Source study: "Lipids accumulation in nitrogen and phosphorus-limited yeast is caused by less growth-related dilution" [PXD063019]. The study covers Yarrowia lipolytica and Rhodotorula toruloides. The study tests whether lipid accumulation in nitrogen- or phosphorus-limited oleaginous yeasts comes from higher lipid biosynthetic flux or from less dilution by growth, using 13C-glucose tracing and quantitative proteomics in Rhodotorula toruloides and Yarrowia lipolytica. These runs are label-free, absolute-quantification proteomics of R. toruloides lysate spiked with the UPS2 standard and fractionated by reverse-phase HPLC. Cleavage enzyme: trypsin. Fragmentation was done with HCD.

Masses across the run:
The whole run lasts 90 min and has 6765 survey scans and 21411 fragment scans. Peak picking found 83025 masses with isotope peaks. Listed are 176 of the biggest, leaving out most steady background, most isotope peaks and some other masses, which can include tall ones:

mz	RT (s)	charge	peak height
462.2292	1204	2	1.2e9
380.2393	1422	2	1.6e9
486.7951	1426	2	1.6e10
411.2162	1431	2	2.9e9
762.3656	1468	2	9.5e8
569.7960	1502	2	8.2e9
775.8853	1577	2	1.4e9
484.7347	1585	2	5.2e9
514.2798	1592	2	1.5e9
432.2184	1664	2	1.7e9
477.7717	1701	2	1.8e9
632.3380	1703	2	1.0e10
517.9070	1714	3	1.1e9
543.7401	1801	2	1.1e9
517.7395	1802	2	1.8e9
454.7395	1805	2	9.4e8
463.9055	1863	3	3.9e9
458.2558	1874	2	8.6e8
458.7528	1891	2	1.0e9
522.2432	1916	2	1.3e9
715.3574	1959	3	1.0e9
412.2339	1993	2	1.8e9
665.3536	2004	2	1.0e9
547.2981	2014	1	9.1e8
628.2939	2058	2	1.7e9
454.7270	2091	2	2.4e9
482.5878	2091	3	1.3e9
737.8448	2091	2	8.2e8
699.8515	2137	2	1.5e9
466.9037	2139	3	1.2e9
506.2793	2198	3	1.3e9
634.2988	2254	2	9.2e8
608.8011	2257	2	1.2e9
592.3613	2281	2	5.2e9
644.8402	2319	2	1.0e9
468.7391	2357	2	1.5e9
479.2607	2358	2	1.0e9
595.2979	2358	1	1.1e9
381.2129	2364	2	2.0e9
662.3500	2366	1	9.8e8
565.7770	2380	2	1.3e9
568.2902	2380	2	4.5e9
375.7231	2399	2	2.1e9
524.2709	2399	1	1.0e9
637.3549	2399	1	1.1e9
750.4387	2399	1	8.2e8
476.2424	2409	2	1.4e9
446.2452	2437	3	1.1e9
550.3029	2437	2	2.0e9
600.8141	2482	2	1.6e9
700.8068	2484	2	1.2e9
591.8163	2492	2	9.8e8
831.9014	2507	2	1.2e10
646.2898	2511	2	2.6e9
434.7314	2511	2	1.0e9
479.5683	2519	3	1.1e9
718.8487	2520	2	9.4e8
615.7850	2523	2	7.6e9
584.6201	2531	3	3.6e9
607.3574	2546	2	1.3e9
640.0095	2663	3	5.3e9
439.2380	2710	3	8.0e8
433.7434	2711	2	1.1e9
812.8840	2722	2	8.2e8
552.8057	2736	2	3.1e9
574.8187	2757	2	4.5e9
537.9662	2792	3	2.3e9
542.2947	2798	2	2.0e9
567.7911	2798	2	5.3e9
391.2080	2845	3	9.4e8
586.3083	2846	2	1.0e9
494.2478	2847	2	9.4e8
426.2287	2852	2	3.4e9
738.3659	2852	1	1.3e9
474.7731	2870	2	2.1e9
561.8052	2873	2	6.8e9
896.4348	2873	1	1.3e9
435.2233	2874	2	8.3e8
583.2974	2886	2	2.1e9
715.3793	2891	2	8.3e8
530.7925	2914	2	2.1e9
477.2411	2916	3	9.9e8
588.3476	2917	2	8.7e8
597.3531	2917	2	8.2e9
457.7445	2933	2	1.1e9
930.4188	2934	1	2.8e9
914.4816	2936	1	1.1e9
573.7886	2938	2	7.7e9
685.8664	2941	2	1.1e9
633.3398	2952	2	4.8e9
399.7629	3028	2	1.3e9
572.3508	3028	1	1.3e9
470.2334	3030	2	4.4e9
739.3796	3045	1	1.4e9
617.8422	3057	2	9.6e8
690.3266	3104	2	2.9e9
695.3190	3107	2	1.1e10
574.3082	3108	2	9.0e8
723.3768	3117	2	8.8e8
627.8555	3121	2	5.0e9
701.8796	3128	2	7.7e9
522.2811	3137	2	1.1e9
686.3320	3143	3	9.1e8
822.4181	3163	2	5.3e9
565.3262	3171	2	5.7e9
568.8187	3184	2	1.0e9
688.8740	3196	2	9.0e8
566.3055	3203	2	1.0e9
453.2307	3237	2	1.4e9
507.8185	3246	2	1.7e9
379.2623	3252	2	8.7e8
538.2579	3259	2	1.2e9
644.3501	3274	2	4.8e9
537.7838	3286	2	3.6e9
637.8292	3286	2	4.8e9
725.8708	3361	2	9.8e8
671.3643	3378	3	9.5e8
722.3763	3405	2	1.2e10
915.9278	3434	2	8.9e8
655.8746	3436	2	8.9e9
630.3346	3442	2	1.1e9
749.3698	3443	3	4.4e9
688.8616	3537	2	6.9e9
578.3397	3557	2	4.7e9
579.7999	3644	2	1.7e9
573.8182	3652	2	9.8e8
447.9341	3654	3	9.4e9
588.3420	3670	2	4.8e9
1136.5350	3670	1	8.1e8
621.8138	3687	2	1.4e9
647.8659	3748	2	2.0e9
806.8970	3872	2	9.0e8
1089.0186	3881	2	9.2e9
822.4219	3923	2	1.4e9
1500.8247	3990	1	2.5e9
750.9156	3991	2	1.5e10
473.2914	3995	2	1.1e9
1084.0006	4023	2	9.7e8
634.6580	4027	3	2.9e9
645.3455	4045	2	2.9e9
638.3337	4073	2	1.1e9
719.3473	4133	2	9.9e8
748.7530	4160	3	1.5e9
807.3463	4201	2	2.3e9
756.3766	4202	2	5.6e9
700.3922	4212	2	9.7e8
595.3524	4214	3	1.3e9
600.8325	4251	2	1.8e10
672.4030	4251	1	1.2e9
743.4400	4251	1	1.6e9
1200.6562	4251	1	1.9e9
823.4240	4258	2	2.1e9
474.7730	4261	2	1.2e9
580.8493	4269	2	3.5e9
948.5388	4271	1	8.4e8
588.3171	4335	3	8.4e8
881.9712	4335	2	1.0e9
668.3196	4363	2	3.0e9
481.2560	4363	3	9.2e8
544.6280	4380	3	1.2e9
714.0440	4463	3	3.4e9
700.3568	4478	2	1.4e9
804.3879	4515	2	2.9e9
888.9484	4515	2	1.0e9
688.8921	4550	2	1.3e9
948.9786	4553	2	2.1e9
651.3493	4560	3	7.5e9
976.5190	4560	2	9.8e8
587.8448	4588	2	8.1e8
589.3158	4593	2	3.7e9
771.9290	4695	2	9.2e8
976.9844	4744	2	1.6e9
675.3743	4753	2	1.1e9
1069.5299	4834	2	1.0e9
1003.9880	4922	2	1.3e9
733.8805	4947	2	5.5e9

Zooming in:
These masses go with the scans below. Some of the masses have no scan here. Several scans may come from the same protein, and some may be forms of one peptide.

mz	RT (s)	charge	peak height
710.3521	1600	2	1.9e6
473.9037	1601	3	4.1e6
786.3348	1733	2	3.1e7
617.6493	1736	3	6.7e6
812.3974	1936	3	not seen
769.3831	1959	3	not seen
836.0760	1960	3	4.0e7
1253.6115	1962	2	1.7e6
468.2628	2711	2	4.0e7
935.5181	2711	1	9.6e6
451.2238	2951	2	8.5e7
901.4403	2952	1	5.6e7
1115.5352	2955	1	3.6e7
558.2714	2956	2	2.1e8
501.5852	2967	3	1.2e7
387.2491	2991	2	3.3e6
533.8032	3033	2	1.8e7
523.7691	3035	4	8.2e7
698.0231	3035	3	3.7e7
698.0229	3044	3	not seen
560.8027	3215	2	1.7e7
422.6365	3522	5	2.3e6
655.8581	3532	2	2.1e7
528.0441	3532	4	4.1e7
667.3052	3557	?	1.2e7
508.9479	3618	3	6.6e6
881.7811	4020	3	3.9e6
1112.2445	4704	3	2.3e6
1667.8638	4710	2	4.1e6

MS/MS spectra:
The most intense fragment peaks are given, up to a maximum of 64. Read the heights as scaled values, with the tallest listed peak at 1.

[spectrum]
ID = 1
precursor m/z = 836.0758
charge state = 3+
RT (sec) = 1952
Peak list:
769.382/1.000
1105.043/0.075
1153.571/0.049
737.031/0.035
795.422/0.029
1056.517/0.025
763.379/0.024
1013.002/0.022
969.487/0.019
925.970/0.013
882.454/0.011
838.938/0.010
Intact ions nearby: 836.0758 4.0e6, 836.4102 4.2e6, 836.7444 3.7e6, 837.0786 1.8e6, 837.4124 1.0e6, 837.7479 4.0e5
Possible identities: {"AEPPSSSSSSPPSRPTSAPAPINER": "strong, 90%"}
Fragment annotation: 737.03 [y22+++], 769.38 [y23+++], 795.42 [y15++], 838.94 [y16++], 882.45 [y17++], 925.97 [y18++], 969.49 [y19++], 1013.00 [y20++], 1056.52 [y21++], 1105.04 [y22++], 1153.57 [y23++]

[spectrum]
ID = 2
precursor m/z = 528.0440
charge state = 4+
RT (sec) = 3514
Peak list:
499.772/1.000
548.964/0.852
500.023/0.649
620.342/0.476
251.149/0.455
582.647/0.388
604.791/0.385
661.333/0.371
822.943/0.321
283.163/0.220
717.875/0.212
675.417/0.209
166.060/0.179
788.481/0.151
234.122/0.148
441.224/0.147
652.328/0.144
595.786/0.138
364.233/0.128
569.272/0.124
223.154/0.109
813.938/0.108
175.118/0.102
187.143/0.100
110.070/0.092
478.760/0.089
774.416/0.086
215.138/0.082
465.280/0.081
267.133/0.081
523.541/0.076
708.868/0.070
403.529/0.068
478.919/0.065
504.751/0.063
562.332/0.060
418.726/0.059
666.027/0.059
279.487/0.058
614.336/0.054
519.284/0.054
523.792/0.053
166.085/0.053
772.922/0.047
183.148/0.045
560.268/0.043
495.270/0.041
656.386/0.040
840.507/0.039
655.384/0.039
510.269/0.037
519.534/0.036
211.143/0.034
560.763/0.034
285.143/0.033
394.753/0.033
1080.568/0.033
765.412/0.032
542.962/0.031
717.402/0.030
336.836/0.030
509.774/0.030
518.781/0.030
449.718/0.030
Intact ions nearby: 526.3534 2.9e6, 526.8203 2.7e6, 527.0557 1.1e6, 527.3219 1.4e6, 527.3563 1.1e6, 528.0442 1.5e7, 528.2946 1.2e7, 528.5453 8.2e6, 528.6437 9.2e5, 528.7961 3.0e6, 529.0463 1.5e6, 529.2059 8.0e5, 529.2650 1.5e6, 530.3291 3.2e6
Possible identities: {"IHLTPLLLAEGDRDAYRR": "very strong, 99%"}
Fragment annotation: 110.07 [immonium H], 175.12 [y1+], 183.15 [int(PL-CO)], 187.14 [int(LT-CO)], 211.14 [int(PL)], 215.14 [int(LT)], 223.15 [a2+], 251.15 [b2+], 279.49 [y6+++], 283.16 [y4++], 336.84 [y8+++], 364.23 [b3+], 394.75 [b7++], 403.53 [y10+++], 418.73 [y6++], 441.22 [y11+++], 465.28 [b4+], 478.92 [y12+++], 499.77 [y17++++], 500.02 [y17++++ iso1], 504.75 [y8++], 523.54 [precursor-H2O++++], 523.79 [precursor-NH3++++], 548.96 [y14+++], 560.27 [y9-H2O++], 560.76 [y9-NH3++], 562.33 [b5+], 569.27 [y9++], 582.65 [y15+++], 595.79 [y10-H2O++], 604.79 [y10++], 620.34 [y16+++], 652.33 [y11-H2O++], 661.33 [y11++], 666.03 [y17+++], 675.42 [b6+], 708.87 [y12-H2O++], 717.88 [y12++], 765.41 [y13-H2O++], 772.92 [b14++], 774.42 [y13++], 813.94 [y14-H2O++], 822.94 [y14++]

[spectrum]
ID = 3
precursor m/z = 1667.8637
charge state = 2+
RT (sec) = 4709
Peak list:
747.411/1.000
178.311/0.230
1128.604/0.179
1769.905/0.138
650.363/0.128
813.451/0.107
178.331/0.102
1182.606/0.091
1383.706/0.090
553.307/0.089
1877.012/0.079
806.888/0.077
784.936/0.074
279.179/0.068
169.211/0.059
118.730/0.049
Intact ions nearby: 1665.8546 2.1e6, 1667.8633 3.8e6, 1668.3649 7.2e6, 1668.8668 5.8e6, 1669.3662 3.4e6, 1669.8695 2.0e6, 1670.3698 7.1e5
Possible identities: {"VPAITSPFPNASPNATPGPYGGLPGGAVPPPPPSR": "weak, 60%"}
Fragment annotation: 553.31 [y5+], 650.36 [y6+], 747.41 [y7+], 813.45 [b8+], 1128.60 [y12+], 1182.61 [b12+], 1383.71 [y29++], 1769.91 [y19+]

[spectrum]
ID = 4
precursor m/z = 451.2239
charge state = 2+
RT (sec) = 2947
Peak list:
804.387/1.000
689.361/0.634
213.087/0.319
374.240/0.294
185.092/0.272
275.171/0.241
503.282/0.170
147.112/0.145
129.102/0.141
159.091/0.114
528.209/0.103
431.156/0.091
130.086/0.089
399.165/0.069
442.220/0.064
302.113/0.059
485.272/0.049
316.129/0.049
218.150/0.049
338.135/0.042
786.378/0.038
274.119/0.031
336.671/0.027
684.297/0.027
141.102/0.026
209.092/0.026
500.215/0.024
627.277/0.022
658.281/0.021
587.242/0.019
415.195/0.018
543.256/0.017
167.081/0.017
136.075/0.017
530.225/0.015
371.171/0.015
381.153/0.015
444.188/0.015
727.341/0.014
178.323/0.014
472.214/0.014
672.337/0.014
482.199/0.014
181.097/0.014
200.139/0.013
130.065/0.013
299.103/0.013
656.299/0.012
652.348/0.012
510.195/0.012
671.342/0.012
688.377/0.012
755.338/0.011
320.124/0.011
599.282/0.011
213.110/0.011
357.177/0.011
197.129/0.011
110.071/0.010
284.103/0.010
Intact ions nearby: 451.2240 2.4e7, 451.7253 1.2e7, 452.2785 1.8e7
Possible identities: {"PDWEVGAK": "very strong, 99%"}
Fragment annotation: 129.10 [y1-H2O+], 130.09 [y1-NH3+], 147.11 [y1+], 159.09 [immonium W], 185.09 [a2+], 200.14 [y2-H2O+], 213.09 [b2+], 218.15 [y2+], 274.12 [int(DW-CO)], 275.17 [y3+], 302.11 [int(DW)], 316.13 [int(WE)], 336.67 [y6-NH3++], 357.18 [int(EVGA)], 371.17 [a3+], 374.24 [y4+], 381.15 [b3-H2O+], 399.17 [b3+], 415.20 [int(WEV)], 431.16 [int(DWE)], 442.22 [precursor-H2O++], 485.27 [y5-H2O+], 500.22 [a4+], 503.28 [y5+], 510.20 [b4-H2O+], 528.21 [b4+], 530.23 [int(DWEV)], 599.28 [a5+], 627.28 [b5+], 656.30 [a6+], 672.34 [y6-NH3+], 684.30 [b6+], 689.36 [y6+], 727.34 [a7+], 755.34 [b7+], 786.38 [y7-H2O+], 804.39 [y7+]

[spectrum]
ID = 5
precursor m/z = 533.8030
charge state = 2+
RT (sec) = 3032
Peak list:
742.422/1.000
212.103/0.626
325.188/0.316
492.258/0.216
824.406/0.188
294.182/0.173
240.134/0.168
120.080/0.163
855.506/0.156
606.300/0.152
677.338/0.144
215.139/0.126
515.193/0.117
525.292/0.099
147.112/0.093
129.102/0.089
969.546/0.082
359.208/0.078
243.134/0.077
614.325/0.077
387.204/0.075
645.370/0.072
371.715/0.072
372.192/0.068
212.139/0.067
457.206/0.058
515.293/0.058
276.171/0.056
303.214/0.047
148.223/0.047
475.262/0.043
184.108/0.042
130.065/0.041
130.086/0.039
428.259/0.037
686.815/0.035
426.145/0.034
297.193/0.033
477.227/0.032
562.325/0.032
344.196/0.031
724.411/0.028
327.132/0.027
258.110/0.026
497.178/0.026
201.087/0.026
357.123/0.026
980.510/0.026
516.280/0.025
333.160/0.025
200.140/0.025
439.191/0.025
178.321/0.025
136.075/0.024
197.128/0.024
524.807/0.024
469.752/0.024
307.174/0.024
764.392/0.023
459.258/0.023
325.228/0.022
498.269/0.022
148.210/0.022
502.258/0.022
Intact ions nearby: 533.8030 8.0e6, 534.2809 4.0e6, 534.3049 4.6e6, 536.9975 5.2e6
Possible identities: {"PNLPGLGDRK": "very strong, 99%"}
Fragment annotation: 129.10 [y1-H2O+], 130.09 [y1-NH3+], 147.11 [y1+], 184.11 [a2+], 212.10 [b2+], 297.19 [a3+], 303.21 [y2+], 307.17 [b3-H2O+], 325.19 [b3+], 371.72 [y7++], 428.26 [y8++], 475.26 [y4+], 525.29 [precursor-NH3++], 645.37 [y6+], 724.41 [y7-H2O+], 742.42 [y7+], 764.39 [b8+], 855.51 [y8+], 969.55 [y9+]

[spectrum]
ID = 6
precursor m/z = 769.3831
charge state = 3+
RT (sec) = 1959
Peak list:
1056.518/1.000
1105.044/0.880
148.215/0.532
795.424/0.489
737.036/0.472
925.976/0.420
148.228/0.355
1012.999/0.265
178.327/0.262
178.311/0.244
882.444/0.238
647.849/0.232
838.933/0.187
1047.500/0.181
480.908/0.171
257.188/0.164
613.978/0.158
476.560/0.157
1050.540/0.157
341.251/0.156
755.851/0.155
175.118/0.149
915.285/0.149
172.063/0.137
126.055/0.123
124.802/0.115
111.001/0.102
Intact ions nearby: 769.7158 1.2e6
Against scan 1, the neutral mass is about 200.08 Da lighter. Recurring here: that scan's y15++, y16++, y17++, y18++, y20++, y21++ and y22++.
Possible identities: {"PPSSSSSSPPSRPTSAPAPINER": "strong, 90%"}
Fragment annotation: 175.12 [y1+], 755.85 [b16++], 795.42 [y15++], 838.93 [y16++], 882.44 [y17++], 925.98 [y18++], 1013.00 [y20++], 1047.50 [y21-H2O++], 1056.52 [y21++], 1105.04 [y22++]

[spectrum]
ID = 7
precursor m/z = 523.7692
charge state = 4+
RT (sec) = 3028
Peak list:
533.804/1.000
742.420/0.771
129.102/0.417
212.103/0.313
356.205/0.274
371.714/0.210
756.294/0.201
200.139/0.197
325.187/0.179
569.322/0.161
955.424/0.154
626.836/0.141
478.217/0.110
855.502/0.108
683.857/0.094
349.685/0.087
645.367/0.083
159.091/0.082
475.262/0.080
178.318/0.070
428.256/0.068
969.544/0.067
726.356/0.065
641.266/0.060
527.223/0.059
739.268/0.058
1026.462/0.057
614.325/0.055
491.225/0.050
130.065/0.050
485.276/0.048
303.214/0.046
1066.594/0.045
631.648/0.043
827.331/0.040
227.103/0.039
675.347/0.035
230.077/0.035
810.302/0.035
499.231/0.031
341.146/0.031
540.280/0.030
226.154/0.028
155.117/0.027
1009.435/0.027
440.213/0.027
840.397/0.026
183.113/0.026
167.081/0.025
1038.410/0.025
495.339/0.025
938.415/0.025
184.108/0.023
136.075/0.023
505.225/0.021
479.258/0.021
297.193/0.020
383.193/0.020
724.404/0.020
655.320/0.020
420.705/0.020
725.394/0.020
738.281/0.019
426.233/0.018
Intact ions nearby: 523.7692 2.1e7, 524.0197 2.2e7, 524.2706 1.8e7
Relative to scan 5, this peptide measures about 1025.46 Da heavier. Recurring here: that scan's y2+, y4+, y6+, y7+, y7++, y8+, y8++ and y9+.
Possible identities: {"AKPEGGWNDAPNLPGLGDRK": "very strong, 99%"}
Fragment annotation: 129.10 [y1-H2O+], 159.09 [y4+++], 183.11 [b2-NH3+], 184.11 [int(PN-CO)], 200.14 [b2+], 212.10 [int(PN)], 226.15 [int(KP)], 227.10 [int(PE)], 230.08 [int(ND)], 297.19 [b3+], 303.21 [y2+], 325.19 [int(PNL)], 341.15 [int(PEGG)], 356.21 [y10+++], 371.71 [y7++], 420.71 [b8++], 426.23 [b4+], 428.26 [y8++], 440.21 [int(PGLGD)], 475.26 [y4+], 478.22 [b9++], 479.26 [int(PNLPG)], 485.28 [y9++], 505.23 [b10-NH3++], 527.22 [int(PEGGW)], 533.80 [y10++], 540.28 [b6+], 569.32 [y11++], 626.84 [y12++], 631.65 [y18+++], 641.27 [int(PEGGWN)], 645.37 [y6+], 675.35 [y13-NH3++], 683.86 [y13++], 724.40 [y7-H2O+], 725.39 [y7-NH3+], 726.36 [b7+], 742.42 [y7+], 840.40 [b8+], 855.50 [y8+], 955.42 [b9+], 969.54 [y9+], 1009.44 [b10-NH3+], 1026.46 [b10+], 1066.59 [y10+]

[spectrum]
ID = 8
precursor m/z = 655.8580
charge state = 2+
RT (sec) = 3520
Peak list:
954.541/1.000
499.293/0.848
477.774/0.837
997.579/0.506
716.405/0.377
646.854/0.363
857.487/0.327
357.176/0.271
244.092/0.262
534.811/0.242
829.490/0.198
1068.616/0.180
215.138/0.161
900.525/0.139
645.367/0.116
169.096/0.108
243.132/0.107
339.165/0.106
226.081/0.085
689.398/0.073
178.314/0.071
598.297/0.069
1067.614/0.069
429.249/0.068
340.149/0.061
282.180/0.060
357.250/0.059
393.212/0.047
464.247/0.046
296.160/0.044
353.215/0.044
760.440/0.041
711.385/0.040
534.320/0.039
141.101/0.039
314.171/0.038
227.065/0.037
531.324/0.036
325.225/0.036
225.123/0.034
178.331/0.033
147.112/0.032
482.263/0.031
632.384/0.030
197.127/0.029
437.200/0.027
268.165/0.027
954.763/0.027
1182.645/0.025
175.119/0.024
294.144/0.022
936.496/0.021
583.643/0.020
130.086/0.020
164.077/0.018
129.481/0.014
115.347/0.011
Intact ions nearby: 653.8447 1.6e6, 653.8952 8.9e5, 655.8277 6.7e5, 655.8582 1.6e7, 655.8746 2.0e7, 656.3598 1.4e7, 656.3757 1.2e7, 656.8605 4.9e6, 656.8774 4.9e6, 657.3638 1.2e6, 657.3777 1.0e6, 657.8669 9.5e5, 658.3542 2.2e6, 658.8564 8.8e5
Possible identities: {"QDLPPAGGFAPIK": "very strong, 99%"}
Fragment annotation: 130.09 [y1-NH3+], 141.10 [int(PA-CO)], 147.11 [y1+], 169.10 [int(PA)], 226.08 [b2-H2O+], 227.07 [b2-NH3+], 244.09 [b2+], 282.18 [int(API)], 339.17 [b3-H2O+], 340.15 [b3-NH3+], 357.18 [b3+], 357.25 [y3+], 429.25 [y9++], 437.20 [b4-NH3+], 477.77 [y10++], 534.32 [y11++], 632.38 [y6+], 646.85 [precursor-H2O++], 689.40 [y7+], 760.44 [y8+], 857.49 [y9+], 954.54 [y10+], 1067.61 [y11+], 1182.65 [y12+]
Probably mixed in: EIAPAIANSGVLR (2+, m/z 655.87): 175.12 [y1+], 243.13 [b2+], 314.17 [b3+], 482.26 [b5+], 531.32 [y5+], 645.37 [y6+], 716.41 [y7+], 829.49 [y8+], 900.53 [y9+], 997.58 [y10+], 1068.62 [y11+]

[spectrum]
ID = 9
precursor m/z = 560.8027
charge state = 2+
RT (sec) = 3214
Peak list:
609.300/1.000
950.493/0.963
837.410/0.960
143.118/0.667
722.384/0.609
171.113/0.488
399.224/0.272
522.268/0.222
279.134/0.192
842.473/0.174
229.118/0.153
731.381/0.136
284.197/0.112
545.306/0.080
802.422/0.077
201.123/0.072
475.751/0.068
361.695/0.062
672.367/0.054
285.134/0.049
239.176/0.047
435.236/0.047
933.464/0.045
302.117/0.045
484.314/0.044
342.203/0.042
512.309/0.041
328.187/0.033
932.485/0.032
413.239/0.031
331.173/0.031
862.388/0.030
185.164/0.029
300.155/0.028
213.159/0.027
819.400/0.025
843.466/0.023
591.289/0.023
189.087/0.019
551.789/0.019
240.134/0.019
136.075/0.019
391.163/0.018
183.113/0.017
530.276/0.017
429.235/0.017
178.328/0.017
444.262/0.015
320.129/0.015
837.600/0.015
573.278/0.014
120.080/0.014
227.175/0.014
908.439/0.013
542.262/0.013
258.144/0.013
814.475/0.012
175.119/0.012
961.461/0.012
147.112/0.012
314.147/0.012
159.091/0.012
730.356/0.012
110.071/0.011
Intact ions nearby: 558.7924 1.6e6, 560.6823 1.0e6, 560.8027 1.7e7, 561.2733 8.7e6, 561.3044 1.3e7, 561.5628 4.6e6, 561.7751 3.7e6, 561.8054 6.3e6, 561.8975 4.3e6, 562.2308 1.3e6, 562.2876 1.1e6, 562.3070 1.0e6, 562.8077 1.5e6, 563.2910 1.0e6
Possible identities: {"AVLDISSRPY": "very strong, 99%"}
Fragment annotation: 136.08 [immonium Y], 143.12 [a2+], 171.11 [b2+], 183.11 [int(IS-H2O)], 185.16 [int(VL-CO)], 201.12 [int(IS)], 213.16 [int(VL)], 229.12 [int(LD)], 279.13 [y2+], 284.20 [b3+], 328.19 [int(VLD)], 331.17 [int(SSR)], 342.20 [int(LDI)], 361.70 [y6++], 399.22 [b4+], 429.24 [int(LDIS)], 435.24 [y3+], 475.75 [y8++], 484.31 [a5+], 512.31 [b5+], 522.27 [y4+], 591.29 [y5-H2O+], 609.30 [y5+], 722.38 [y6+], 814.48 [a8+], 819.40 [y7-H2O+], 837.41 [y7+], 842.47 [b8+], 932.49 [y8-H2O+], 933.46 [y8-NH3+], 950.49 [y8+]

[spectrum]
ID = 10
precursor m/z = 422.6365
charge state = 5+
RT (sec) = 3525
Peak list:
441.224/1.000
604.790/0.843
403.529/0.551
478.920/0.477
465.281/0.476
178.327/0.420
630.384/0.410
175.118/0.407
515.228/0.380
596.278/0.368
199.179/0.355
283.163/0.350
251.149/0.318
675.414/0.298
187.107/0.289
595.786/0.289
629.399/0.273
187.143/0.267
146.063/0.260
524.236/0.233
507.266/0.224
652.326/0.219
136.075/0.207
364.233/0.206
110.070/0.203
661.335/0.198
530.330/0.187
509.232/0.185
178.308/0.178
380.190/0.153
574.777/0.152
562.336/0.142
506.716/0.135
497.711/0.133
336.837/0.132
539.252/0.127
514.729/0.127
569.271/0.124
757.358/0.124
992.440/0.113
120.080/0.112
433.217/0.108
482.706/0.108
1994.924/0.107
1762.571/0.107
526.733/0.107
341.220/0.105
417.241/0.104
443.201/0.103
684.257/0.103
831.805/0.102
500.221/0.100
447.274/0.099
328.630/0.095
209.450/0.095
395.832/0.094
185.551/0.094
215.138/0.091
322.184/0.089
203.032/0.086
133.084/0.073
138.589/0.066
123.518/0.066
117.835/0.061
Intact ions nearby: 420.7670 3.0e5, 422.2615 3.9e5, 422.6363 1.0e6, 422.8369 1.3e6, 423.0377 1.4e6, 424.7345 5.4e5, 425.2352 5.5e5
The same neutral mass as scan 2, at another charge and at about the same time. The peaks in common include that scan's y4++, y8+++, y9++, y10++, y10+++, y11++, y11+++ and y12+++.
Possible identities: {"IHLTPLLLAEGDRDAYRR": "very strong, 99%"}
Fragment annotation: 110.07 [immonium H], 136.08 [immonium Y], 175.12 [y1+], 187.14 [int(LT-CO)], 215.14 [int(LT)], 251.15 [b2+], 283.16 [y4++], 336.84 [y8+++], 364.23 [b3+], 403.53 [y10+++], 441.22 [y11+++], 447.27 [b4-H2O+], 465.28 [b4+], 478.92 [y12+++], 562.34 [b5+], 569.27 [y9++], 595.79 [y10-H2O++], 596.28 [y10-NH3++], 604.79 [y10++], 652.33 [y11-H2O++], 661.34 [y11++], 675.41 [b6+]

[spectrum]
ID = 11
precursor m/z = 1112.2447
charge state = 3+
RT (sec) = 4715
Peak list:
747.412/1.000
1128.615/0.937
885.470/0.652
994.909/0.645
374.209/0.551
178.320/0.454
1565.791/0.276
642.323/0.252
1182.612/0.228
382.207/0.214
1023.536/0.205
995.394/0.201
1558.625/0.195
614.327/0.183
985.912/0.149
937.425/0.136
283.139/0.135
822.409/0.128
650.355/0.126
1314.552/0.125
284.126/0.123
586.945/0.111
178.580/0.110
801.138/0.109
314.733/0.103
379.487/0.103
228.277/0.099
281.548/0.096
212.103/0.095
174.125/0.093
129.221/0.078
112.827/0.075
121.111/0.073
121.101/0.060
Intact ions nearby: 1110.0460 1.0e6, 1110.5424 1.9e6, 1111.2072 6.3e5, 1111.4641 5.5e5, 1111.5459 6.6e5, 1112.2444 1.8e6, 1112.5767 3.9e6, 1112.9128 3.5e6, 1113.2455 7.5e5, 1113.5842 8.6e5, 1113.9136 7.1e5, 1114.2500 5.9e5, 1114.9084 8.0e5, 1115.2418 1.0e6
Possible identities: {"VPAITSPFPNASPNATPGPYGGLPGGAVPPPPPSR": "weak, 60%"}
Fragment annotation: 212.10 [int(PN)], 283.14 [int(PNA)], 374.21 [y7++], 382.21 [int(PGGAV)], 650.36 [y6+], 747.41 [y7+], 885.47 [y19++], 1128.62 [y12+], 1182.61 [b12+], 1565.79 [b16+]

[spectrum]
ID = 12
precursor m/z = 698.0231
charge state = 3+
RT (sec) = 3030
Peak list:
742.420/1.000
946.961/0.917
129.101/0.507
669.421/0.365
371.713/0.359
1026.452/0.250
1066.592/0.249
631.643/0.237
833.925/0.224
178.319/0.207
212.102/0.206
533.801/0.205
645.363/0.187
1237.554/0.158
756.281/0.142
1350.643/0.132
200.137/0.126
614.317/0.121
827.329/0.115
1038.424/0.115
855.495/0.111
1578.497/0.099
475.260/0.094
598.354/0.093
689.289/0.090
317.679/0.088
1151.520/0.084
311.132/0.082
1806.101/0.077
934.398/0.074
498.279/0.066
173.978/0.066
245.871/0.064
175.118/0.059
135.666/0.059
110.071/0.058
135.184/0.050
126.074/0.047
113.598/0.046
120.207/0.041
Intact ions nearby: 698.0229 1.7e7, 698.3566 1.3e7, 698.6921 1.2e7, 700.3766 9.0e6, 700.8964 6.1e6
The same neutral mass as scan 7, in a different charge state and at about the same time. Recurring here: that scan's y4+, y6+, y7+, y7++, y8+, y10+, y10++ and y18+++.
Possible identities: {"AKPEGGWNDAPNLPGLGDRK": "strong, 90%"}
Fragment annotation: 129.10 [y1-H2O+], 200.14 [b2+], 212.10 [int(PN)], 371.71 [y7++], 475.26 [y4+], 533.80 [y10++], 631.64 [y18+++], 645.36 [y6+], 742.42 [y7+], 833.93 [y16++], 855.50 [y8+], 946.96 [y18++], 1026.45 [b10+], 1066.59 [y10+], 1237.55 [b12+], 1350.64 [b13+]

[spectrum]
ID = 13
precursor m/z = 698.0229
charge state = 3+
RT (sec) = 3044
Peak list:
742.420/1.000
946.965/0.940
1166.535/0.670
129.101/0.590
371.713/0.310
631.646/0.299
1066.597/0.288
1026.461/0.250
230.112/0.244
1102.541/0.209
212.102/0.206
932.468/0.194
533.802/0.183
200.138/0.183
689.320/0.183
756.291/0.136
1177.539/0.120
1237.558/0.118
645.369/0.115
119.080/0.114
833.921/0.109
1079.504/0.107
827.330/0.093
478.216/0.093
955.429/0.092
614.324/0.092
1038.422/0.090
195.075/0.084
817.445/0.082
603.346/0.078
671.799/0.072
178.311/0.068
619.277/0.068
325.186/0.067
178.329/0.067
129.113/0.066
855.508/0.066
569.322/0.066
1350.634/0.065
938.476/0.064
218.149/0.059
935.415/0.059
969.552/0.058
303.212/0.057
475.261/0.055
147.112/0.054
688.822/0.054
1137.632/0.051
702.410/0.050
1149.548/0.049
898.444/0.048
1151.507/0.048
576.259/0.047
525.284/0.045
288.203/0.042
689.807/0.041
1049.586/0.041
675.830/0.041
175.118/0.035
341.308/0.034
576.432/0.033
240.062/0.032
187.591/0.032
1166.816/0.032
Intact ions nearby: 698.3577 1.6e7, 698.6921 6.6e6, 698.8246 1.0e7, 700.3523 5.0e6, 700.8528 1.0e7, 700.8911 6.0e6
Same precursor as scan 12 and at about the same time. Recurring here: that scan's y7+, y7++, y8+, y10+, y10++, y16++, y18++ and y18+++.
Possible identities: {"AKPEGGWNDAPNLPGLGDRK": "very strong, 99%"}
Fragment annotation: 129.10 [y1-H2O+], 129.11 [immonium R], 147.11 [y1+], 200.14 [b2+], 212.10 [int(PN)], 303.21 [y2+], 325.19 [int(PNL)], 371.71 [y7++], 475.26 [y4+], 478.22 [b9++], 525.28 [y10-NH3++], 533.80 [y10++], 569.32 [y11++], 619.28 [b12++], 631.65 [y18+++], 645.37 [y6+], 675.83 [b13++], 742.42 [y7+], 833.92 [y16++], 855.51 [y8+], 898.44 [y17++], 946.97 [y18++], 955.43 [b9+], 969.55 [y9+], 1026.46 [b10+], 1049.59 [y10-NH3+], 1066.60 [y10+], 1137.63 [y11+], 1237.56 [b12+], 1350.63 [b13+]
Probably mixed in: TQSM(+15.99)DDVDTVLR (2+, m/z 698.32): 175.12 [y1+], 230.11 [b2+], 288.20 [y2+], 603.35 [y5+], 702.41 [y6+], 817.45 [y7+], 932.47 [y8+], 1079.50 [y9+], 1166.54 [y10+]

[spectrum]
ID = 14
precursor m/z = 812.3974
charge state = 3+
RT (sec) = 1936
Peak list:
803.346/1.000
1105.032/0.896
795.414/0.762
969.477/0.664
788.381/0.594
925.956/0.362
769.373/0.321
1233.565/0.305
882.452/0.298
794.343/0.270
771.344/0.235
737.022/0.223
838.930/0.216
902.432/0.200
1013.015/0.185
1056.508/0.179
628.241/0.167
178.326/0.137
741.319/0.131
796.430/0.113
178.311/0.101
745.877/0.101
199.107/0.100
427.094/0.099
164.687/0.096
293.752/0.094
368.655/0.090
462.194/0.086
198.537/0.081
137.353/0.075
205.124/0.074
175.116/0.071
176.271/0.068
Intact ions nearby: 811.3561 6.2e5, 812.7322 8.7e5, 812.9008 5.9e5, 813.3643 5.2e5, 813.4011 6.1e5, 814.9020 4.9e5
Relative to scan 1, this peptide measures about 71.04 Da lighter. Shared peaks include scan 1's y16++, y17++, y18++, y19++, y21++, y22++, y22+++ and y23+++.
Possible identities: {"EPPSSSSSSPPSRPTSAPAPINER": "strong, 90%"}
Fragment annotation: 175.12 [y1+], 199.11 [a2+], 737.02 [y22+++], 769.37 [y23+++], 795.41 [y15++], 796.43 [y7+], 838.93 [y16++], 882.45 [y17++], 925.96 [y18++], 969.48 [y19++], 1056.51 [y21++], 1105.03 [y22++]

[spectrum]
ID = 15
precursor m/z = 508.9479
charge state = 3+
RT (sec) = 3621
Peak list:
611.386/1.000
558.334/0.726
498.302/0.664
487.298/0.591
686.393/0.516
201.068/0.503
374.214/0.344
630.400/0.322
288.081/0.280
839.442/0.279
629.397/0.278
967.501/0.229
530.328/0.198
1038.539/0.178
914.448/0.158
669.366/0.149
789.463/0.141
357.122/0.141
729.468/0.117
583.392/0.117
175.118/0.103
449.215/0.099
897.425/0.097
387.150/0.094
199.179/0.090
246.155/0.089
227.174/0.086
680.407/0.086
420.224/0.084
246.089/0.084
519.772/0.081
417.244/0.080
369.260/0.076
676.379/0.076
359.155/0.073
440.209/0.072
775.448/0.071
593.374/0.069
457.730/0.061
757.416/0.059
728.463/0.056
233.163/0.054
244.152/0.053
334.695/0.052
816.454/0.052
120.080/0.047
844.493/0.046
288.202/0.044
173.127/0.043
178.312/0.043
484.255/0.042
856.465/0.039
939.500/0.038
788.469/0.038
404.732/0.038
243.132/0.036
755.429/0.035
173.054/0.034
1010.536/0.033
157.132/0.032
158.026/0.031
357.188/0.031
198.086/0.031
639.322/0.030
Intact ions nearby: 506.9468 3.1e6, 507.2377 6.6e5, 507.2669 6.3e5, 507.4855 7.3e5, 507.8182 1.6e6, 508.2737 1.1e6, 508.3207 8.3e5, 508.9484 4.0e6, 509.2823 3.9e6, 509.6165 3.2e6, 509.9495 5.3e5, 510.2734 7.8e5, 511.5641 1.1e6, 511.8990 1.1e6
Possible identities: {"RVLEIC(+125.05)QAIQAR": "very strong, 99%"}
Fragment annotation: 120.08 [b2-NH3++], 175.12 [y1+], 243.13 [int(LE)], 244.15 [y4++], 246.16 [y2+], 357.12 [int(C(+125.05)Q)], 357.19 [y3-NH3+], 369.26 [b3+], 374.21 [y3+], 420.22 [b6++], 449.22 [y7-NH3++], 457.73 [y7++], 484.26 [b7++], 487.30 [y4+], 498.30 [b4+], 519.77 [b8++], 558.33 [y5+], 583.39 [a5+], 593.37 [b5-H2O+], 611.39 [b5+], 669.37 [y6-NH3+], 686.39 [y6+], 839.44 [b6+], 897.43 [y7-NH3+], 914.45 [y7+], 939.50 [a7+], 967.50 [b7+], 1010.54 [a8+], 1038.54 [b8+]

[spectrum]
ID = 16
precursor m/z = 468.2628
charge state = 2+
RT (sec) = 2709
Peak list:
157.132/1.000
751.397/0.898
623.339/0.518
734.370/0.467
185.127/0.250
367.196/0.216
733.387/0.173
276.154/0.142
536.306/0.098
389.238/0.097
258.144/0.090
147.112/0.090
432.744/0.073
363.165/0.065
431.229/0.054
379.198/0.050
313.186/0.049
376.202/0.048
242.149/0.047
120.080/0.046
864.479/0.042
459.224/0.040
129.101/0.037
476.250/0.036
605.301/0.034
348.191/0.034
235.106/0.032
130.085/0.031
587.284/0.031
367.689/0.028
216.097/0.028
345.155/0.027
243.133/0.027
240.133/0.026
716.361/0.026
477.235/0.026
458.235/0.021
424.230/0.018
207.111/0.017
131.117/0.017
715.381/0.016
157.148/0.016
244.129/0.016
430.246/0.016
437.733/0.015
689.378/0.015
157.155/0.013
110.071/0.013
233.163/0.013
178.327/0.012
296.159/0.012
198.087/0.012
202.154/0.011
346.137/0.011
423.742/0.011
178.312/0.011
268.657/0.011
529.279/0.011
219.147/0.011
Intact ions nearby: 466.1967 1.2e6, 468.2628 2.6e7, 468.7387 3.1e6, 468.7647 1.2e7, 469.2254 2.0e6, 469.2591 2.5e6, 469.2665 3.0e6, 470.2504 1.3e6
Possible identities: {"ALQSFIEK": "very strong, 99%"}
Fragment annotation: 120.08 [immonium F], 129.10 [y1-H2O+], 130.09 [y1-NH3+], 147.11 [y1+], 157.13 [a2+], 185.13 [b2+], 198.09 [int(QS-H2O)], 207.11 [int(SF-CO)], 216.10 [int(QS)], 235.11 [int(SF)], 242.15 [int(LQ)], 243.13 [int(IE)], 258.14 [y2-H2O+], 268.66 [y4++], 276.15 [y2+], 296.16 [b3-NH3+], 313.19 [b3+], 345.16 [int(QSF-H2O)], 348.19 [int(SFI)], 363.17 [int(QSF)], 367.20 [y6-H2O++], 367.69 [y6-NH3++], 376.20 [y6++], 389.24 [y3+], 423.74 [y7-H2O++], 424.23 [y7-NH3++], 432.74 [y7++], 476.25 [int(LQSF)], 477.24 [int(SFIE)], 529.28 [b5-H2O+], 536.31 [y4+], 623.34 [y5+], 733.39 [y6-H2O+], 734.37 [y6-NH3+], 751.40 [y6+], 864.48 [y7+]

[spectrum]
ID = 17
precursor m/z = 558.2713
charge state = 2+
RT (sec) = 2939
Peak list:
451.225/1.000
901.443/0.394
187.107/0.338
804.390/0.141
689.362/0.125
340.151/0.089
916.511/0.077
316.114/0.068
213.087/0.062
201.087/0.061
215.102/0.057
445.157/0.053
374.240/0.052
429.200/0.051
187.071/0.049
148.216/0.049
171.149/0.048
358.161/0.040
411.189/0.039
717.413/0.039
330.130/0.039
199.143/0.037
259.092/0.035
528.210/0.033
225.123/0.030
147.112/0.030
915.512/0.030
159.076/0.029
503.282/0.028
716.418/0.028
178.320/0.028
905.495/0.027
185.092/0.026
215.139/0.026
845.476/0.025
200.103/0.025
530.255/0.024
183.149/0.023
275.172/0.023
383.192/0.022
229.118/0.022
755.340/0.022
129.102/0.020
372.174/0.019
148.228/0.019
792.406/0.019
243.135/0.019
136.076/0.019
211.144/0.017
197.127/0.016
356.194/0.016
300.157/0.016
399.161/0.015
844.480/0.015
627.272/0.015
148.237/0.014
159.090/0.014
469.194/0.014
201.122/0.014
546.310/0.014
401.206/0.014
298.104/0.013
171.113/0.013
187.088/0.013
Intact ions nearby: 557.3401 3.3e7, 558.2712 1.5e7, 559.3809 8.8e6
Compared with scan 4, the neutral mass is about 214.09 Da heavier. The peaks in common include scan 4's y1+, y3+, y4+, y5+, y6+ and y7+.
Possible identities: {"DVPDWEVGAK": "very strong, 99%"}
Fragment annotation: 129.10 [y1-H2O+], 147.11 [y1+], 159.09 [immonium W], 185.09 [int(PD-CO)], 187.11 [a2+], 197.13 [int(VP)], 201.12 [y2-NH3+], 213.09 [int(PD)], 215.10 [b2+], 229.12 [int(EV)], 275.17 [y3+], 374.24 [y4+], 451.23 [y8++], 503.28 [y5+], 528.21 [int(PDWE)], 689.36 [y6+], 804.39 [y7+], 901.44 [y8+]

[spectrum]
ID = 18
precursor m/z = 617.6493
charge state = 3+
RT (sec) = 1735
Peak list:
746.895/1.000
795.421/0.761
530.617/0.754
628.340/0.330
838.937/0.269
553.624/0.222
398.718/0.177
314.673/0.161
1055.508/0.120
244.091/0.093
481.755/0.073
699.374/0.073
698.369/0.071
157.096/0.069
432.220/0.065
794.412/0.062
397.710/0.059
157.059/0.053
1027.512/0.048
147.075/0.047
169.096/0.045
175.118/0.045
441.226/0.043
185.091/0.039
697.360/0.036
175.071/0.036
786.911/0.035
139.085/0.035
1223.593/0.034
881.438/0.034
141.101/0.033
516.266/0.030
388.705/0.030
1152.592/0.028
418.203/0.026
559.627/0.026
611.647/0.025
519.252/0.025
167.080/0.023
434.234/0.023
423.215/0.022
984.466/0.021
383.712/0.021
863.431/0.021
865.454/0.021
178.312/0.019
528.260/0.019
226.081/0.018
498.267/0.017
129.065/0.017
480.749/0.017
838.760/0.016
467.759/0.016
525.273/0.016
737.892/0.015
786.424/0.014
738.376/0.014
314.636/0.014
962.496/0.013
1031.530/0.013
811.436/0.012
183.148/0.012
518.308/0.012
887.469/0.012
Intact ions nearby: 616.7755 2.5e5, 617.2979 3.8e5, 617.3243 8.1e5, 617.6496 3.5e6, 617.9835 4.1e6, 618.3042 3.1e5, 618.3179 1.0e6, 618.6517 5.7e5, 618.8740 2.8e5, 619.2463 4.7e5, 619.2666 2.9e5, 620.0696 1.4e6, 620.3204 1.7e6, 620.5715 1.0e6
Relative to scan 6, the neutral mass is about 455.20 Da lighter. Shared peaks include that scan's y1+, y15++ and y16++. Moved by the same mass, divided by the ion's charge: that scan's b16++ to 528.26 (b11++ here), y18++ to 698.37 (y13++ here).
Possible identities: {"SSSPPSRPTSAPAPINER": "very strong, 99%"}
Fragment annotation: 141.10 [int(AP-CO)], 147.08 [a2+], 157.06 [b2-H2O+], 157.10 [int(SP-CO)], 167.08 [int(SP-H2O)], 169.10 [int(AP)], 175.07 [b2+], 175.12 [y1+], 185.09 [int(SP)], 244.09 [b3-H2O+], 314.67 [y5++], 398.72 [y7++], 418.20 [y3+], 434.23 [y8++], 519.25 [b11-H2O++], 528.26 [b11++], 530.62 [y15+++], 559.63 [y16+++], 611.65 [precursor-H2O+++], 628.34 [y5+], 698.37 [y13++], 699.37 [y6+], 737.89 [y14-H2O++], 738.38 [y14-NH3++], 746.90 [y14++], 786.42 [y15-H2O++], 786.91 [y15-NH3++], 795.42 [y15++], 838.94 [y16++], 984.47 [b10+], 1027.51 [a11+], 1055.51 [b11+], 1152.59 [y11+], 1223.59 [b13+]

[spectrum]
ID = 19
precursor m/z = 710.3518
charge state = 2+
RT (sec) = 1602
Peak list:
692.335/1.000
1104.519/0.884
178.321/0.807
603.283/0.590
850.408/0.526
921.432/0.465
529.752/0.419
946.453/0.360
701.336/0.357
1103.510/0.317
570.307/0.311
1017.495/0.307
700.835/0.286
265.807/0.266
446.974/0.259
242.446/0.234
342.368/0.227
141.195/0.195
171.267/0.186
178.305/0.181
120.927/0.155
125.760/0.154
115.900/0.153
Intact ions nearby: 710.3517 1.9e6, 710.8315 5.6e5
Possible identities: {"TLFHASAGSGAGTSR": "strong, 90%"}
Fragment annotation: 529.75 [y12++], 570.31 [b5+], 603.28 [y13++], 692.34 [y8+], 701.34 [precursor-H2O++], 850.41 [y10+], 921.43 [y11+]

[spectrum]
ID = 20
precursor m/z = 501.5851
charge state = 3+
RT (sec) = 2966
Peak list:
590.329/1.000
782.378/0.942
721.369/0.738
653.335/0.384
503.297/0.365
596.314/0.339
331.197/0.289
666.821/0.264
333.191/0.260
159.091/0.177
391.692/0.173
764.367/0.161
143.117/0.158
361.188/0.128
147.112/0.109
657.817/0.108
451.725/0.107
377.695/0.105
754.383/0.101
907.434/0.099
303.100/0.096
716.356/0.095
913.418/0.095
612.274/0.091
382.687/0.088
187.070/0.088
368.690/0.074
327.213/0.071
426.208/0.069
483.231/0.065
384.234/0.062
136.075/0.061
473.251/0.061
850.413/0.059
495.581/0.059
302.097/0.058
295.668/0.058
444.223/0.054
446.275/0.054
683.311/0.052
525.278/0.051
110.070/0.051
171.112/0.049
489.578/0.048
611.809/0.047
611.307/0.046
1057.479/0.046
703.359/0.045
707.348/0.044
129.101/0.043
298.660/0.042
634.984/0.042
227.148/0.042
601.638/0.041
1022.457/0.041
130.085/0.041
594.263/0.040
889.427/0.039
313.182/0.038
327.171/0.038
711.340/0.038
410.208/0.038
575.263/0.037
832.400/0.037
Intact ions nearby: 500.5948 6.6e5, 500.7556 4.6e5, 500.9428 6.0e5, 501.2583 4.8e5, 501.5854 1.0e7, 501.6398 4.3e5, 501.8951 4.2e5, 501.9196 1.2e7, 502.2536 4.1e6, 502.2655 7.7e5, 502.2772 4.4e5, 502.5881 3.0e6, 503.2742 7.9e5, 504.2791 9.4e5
Possible identities: {"AVRGPDGEMSGLWK": "very strong, 99%"}
Fragment annotation: 129.10 [y1-H2O+], 130.09 [y1-NH3+], 143.12 [a2+], 147.11 [y1+], 159.09 [immonium W], 171.11 [b2+], 187.07 [int(GE)], 295.67 [y5++], 298.66 [b6++], 302.10 [int(DGE)], 327.17 [b7++], 327.21 [b3+], 333.19 [y2+], 361.19 [y6++], 382.69 [b8-H2O++], 384.23 [b4+], 391.69 [b8++], 426.21 [int(RGPD)], 444.22 [int(SGLW)], 446.28 [y3+], 495.58 [precursor-H2O+++], 503.30 [y4+], 590.33 [y5+], 596.31 [b6+], 653.34 [b7+], 657.82 [y12-H2O++], 666.82 [y12++], 703.36 [y6-H2O+], 707.35 [y13-H2O++], 716.36 [y13++], 721.37 [y6+], 754.38 [a8+], 764.37 [b8-H2O+], 782.38 [b8+], 832.40 [y7-H2O+], 850.41 [y7+], 889.43 [y8-H2O+], 907.43 [y8+], 913.42 [b9+], 1022.46 [y9+], 1057.48 [b11+]

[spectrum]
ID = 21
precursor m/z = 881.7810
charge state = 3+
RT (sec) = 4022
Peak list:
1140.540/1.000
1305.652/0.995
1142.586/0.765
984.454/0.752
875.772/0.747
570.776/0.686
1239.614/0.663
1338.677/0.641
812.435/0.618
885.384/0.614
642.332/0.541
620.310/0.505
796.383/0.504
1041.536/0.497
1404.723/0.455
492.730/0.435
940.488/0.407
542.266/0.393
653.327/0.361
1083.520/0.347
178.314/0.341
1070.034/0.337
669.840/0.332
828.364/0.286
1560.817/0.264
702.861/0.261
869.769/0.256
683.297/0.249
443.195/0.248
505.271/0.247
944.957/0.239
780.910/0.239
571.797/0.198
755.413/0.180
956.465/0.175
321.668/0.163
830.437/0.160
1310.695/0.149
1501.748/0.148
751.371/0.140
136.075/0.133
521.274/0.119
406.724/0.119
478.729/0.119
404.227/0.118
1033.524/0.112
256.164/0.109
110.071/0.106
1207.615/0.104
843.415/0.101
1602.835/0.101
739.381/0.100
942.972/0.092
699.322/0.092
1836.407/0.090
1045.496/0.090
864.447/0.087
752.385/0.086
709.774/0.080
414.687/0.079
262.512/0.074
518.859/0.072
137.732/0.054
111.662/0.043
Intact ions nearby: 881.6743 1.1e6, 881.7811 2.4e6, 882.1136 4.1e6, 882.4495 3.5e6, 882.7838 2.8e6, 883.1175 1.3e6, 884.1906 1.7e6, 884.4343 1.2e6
Possible identities: {"C(+125.05)RGSAVEGVVGVVYTTQGIHTTQR": "very strong, 99%"}
Fragment annotation: 110.07 [immonium H], 136.08 [immonium Y], 256.16 [int(GVV)], 321.67 [y5++], 404.23 [y3+], 406.72 [y7++], 414.69 [b7++], 443.20 [b8++], 492.73 [b9++], 505.27 [y4+], 521.27 [y9++], 542.27 [b10++], 570.78 [b11++], 571.80 [y10++], 620.31 [b12++], 642.33 [y5+], 653.33 [y11++], 669.84 [b13++], 699.32 [b6+], 702.86 [y12++], 751.37 [b14++], 752.39 [y13++], 755.41 [y6+], 780.91 [y14++], 812.44 [y7+], 828.36 [b7+], 830.44 [y15++], 843.42 [b16-H2O++], 875.77 [precursor-H2O+++], 885.38 [b8+], 940.49 [y8+], 944.96 [b18++], 984.45 [b9+], 1041.54 [y9+], 1070.03 [b20++], 1083.52 [b10+], 1140.54 [b11+], 1142.59 [y10+], 1239.61 [b12+], 1305.65 [y11+], 1338.68 [b13+], 1404.72 [y12+], 1501.75 [b14+], 1560.82 [y14+]

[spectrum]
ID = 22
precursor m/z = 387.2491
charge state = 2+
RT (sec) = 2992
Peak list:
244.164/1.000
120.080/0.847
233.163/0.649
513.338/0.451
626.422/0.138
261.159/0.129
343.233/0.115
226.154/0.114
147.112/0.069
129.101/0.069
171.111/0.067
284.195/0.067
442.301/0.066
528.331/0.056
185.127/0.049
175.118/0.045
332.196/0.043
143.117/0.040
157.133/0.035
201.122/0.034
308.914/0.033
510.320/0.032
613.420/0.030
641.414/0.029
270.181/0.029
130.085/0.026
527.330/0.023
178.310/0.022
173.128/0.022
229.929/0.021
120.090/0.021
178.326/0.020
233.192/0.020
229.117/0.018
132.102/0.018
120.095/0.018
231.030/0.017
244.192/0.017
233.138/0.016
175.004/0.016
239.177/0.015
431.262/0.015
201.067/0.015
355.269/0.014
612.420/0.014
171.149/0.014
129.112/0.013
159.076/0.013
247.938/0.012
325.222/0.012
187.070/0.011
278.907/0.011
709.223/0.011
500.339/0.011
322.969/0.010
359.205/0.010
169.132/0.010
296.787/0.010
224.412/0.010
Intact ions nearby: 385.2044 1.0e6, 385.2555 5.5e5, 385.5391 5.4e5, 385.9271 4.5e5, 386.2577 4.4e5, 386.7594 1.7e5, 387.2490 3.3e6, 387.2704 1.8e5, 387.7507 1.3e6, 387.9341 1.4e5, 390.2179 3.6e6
Possible identities: {"FLAVVPK": "very strong, 99%"}
Fragment annotation: 120.08 [immonium F], 129.10 [y1-H2O+], 130.09 [y1-NH3+], 143.12 [int(AV-CO)], 147.11 [y1+], 157.13 [int(LA-CO)], 171.11 [int(AV)], 185.13 [int(LA)], 226.15 [y2-H2O+], 233.16 [a2+], 244.16 [y2+], 261.16 [b2+], 270.18 [int(AVV)], 284.20 [int(LAV)], 325.22 [y3-H2O+], 332.20 [b3+], 343.23 [y3+], 431.26 [b4+], 442.30 [y4+], 513.34 [y5+], 626.42 [y6+]

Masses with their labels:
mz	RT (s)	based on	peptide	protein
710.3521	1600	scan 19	TLFHASAGSGAGTSR	Protein transport protein SEC31 (A0A2T0AGX2)
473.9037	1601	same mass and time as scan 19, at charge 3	TLFHASAGSGAGTSR	Protein transport protein SEC31 (A0A2T0AGX2)
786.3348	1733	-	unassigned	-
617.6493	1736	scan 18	SSSPPSRPTSAPAPINER	FGENESH: predicted gene_6.220 protein (A0A0K3CFU1)
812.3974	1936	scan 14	EPPSSSSSSPPSRPTSAPAPINER	FGENESH: predicted gene_6.220 protein (A0A0K3CFU1)
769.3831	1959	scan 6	PPSSSSSSPPSRPTSAPAPINER	FGENESH: predicted gene_6.220 protein (A0A0K3CFU1)
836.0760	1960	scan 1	AEPPSSSSSSPPSRPTSAPAPINER	FGENESH: predicted gene_6.220 protein (A0A0K3CFU1)
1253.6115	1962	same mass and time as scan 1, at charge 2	AEPPSSSSSSPPSRPTSAPAPINER	FGENESH: predicted gene_6.220 protein (A0A0K3CFU1)
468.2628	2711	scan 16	ALQSFIEK	Protein transport protein SEC31 (A0A2T0AGX2)
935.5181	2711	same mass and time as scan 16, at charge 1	ALQSFIEK	Protein transport protein SEC31 (A0A2T0AGX2)
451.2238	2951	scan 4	PDWEVGAK	NADH dehydrogenase [ubiquinone] 1 alpha subcomplex subunit 13 (A0A0K3CIT1)
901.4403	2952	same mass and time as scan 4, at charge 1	PDWEVGAK	NADH dehydrogenase [ubiquinone] 1 alpha subcomplex subunit 13 (A0A0K3CIT1)
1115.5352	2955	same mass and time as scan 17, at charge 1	DVPDWEVGAK	NADH dehydrogenase [ubiquinone] 1 alpha subcomplex subunit 13 (A0A0K3CIT1)
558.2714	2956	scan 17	DVPDWEVGAK	NADH dehydrogenase [ubiquinone] 1 alpha subcomplex subunit 13 (A0A0K3CIT1)
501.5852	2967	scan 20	AVRGPDGEMSGLWK	FGENESH: predicted gene_6.220 protein (A0A0K3CFU1)
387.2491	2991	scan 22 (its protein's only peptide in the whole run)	FLAVVPK	Protein arginine methyltransferase NDUFAF7 (A0A0K3C3Q9) (rests on one peptide)
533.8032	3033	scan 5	PNLPGLGDRK	Protein transport protein SEC31 (A0A2T0AGX2)
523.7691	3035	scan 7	AKPEGGWNDAPNLPGLGDRK	Protein transport protein SEC31 (A0A2T0AGX2)
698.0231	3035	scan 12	AKPEGGWNDAPNLPGLGDRK	Protein transport protein SEC31 (A0A2T0AGX2)
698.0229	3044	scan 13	AKPEGGWNDAPNLPGLGDRK	Protein transport protein SEC31 (A0A2T0AGX2)
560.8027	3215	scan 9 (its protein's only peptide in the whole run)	AVLDISSRPY	Imidazoleglycerol-phosphate dehydratase (A0A0K3C6F9) (rests on one peptide)
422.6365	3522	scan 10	IHLTPLLLAEGDRDAYRR	NADH dehydrogenase [ubiquinone] 1 alpha subcomplex subunit 13 (A0A0K3CIT1)
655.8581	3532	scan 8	QDLPPAGGFAPIK	NADH dehydrogenase [ubiquinone] 1 alpha subcomplex subunit 13 (A0A0K3CIT1)
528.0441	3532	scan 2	IHLTPLLLAEGDRDAYRR	NADH dehydrogenase [ubiquinone] 1 alpha subcomplex subunit 13 (A0A0K3CIT1)
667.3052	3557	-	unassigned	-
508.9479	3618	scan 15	RVLEIC(+125.05)QAIQAR	Protein transport protein SEC31 (A0A2T0AGX2)
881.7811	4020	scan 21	C(+125.05)RGSAVEGVVGVVYTTQGIHTTQR	FGENESH: predicted gene_6.220 protein (A0A0K3CFU1)
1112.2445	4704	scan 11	VPAITSPFPNASPNATPGPYGGLPGGAVPPPPPSR (uncertain)	Protein transport protein SEC31 (A0A2T0AGX2), if the peptide is right
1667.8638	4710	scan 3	VPAITSPFPNASPNATPGPYGGLPGGAVPPPPPSR (uncertain)	Protein transport protein SEC31 (A0A2T0AGX2), if the peptide is right

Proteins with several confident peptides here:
- Scans 1, 6, 14, 18, 20 and 21: 6 peptides of FGENESH: predicted gene_6.220 protein (FGENESH: predicted gene_6.220, A0A0K3CFU1). These scans cover residues 52-76 and 223-260 of its 305 residues.
- Scans 2, 4, 8, 10 and 17: 4 peptides of NADH dehydrogenase [ubiquinone] 1 alpha subcomplex subunit 13 (FGENESH: predicted gene_8.268, A0A0K3CIT1). These scans cover residues 7-19, 68-85 and 99-108 of its 123 residues.
- Scans 5, 7, 12, 13, 15, 16 and 19: 5 peptides of Protein transport protein SEC31 (AAT19DRAFT_12671, A0A2T0AGX2). These scans cover residues 504-518, 885-892, 1186-1205 and 1631-1642 of its 1681 residues. Scans 3 and 11 may belong here too.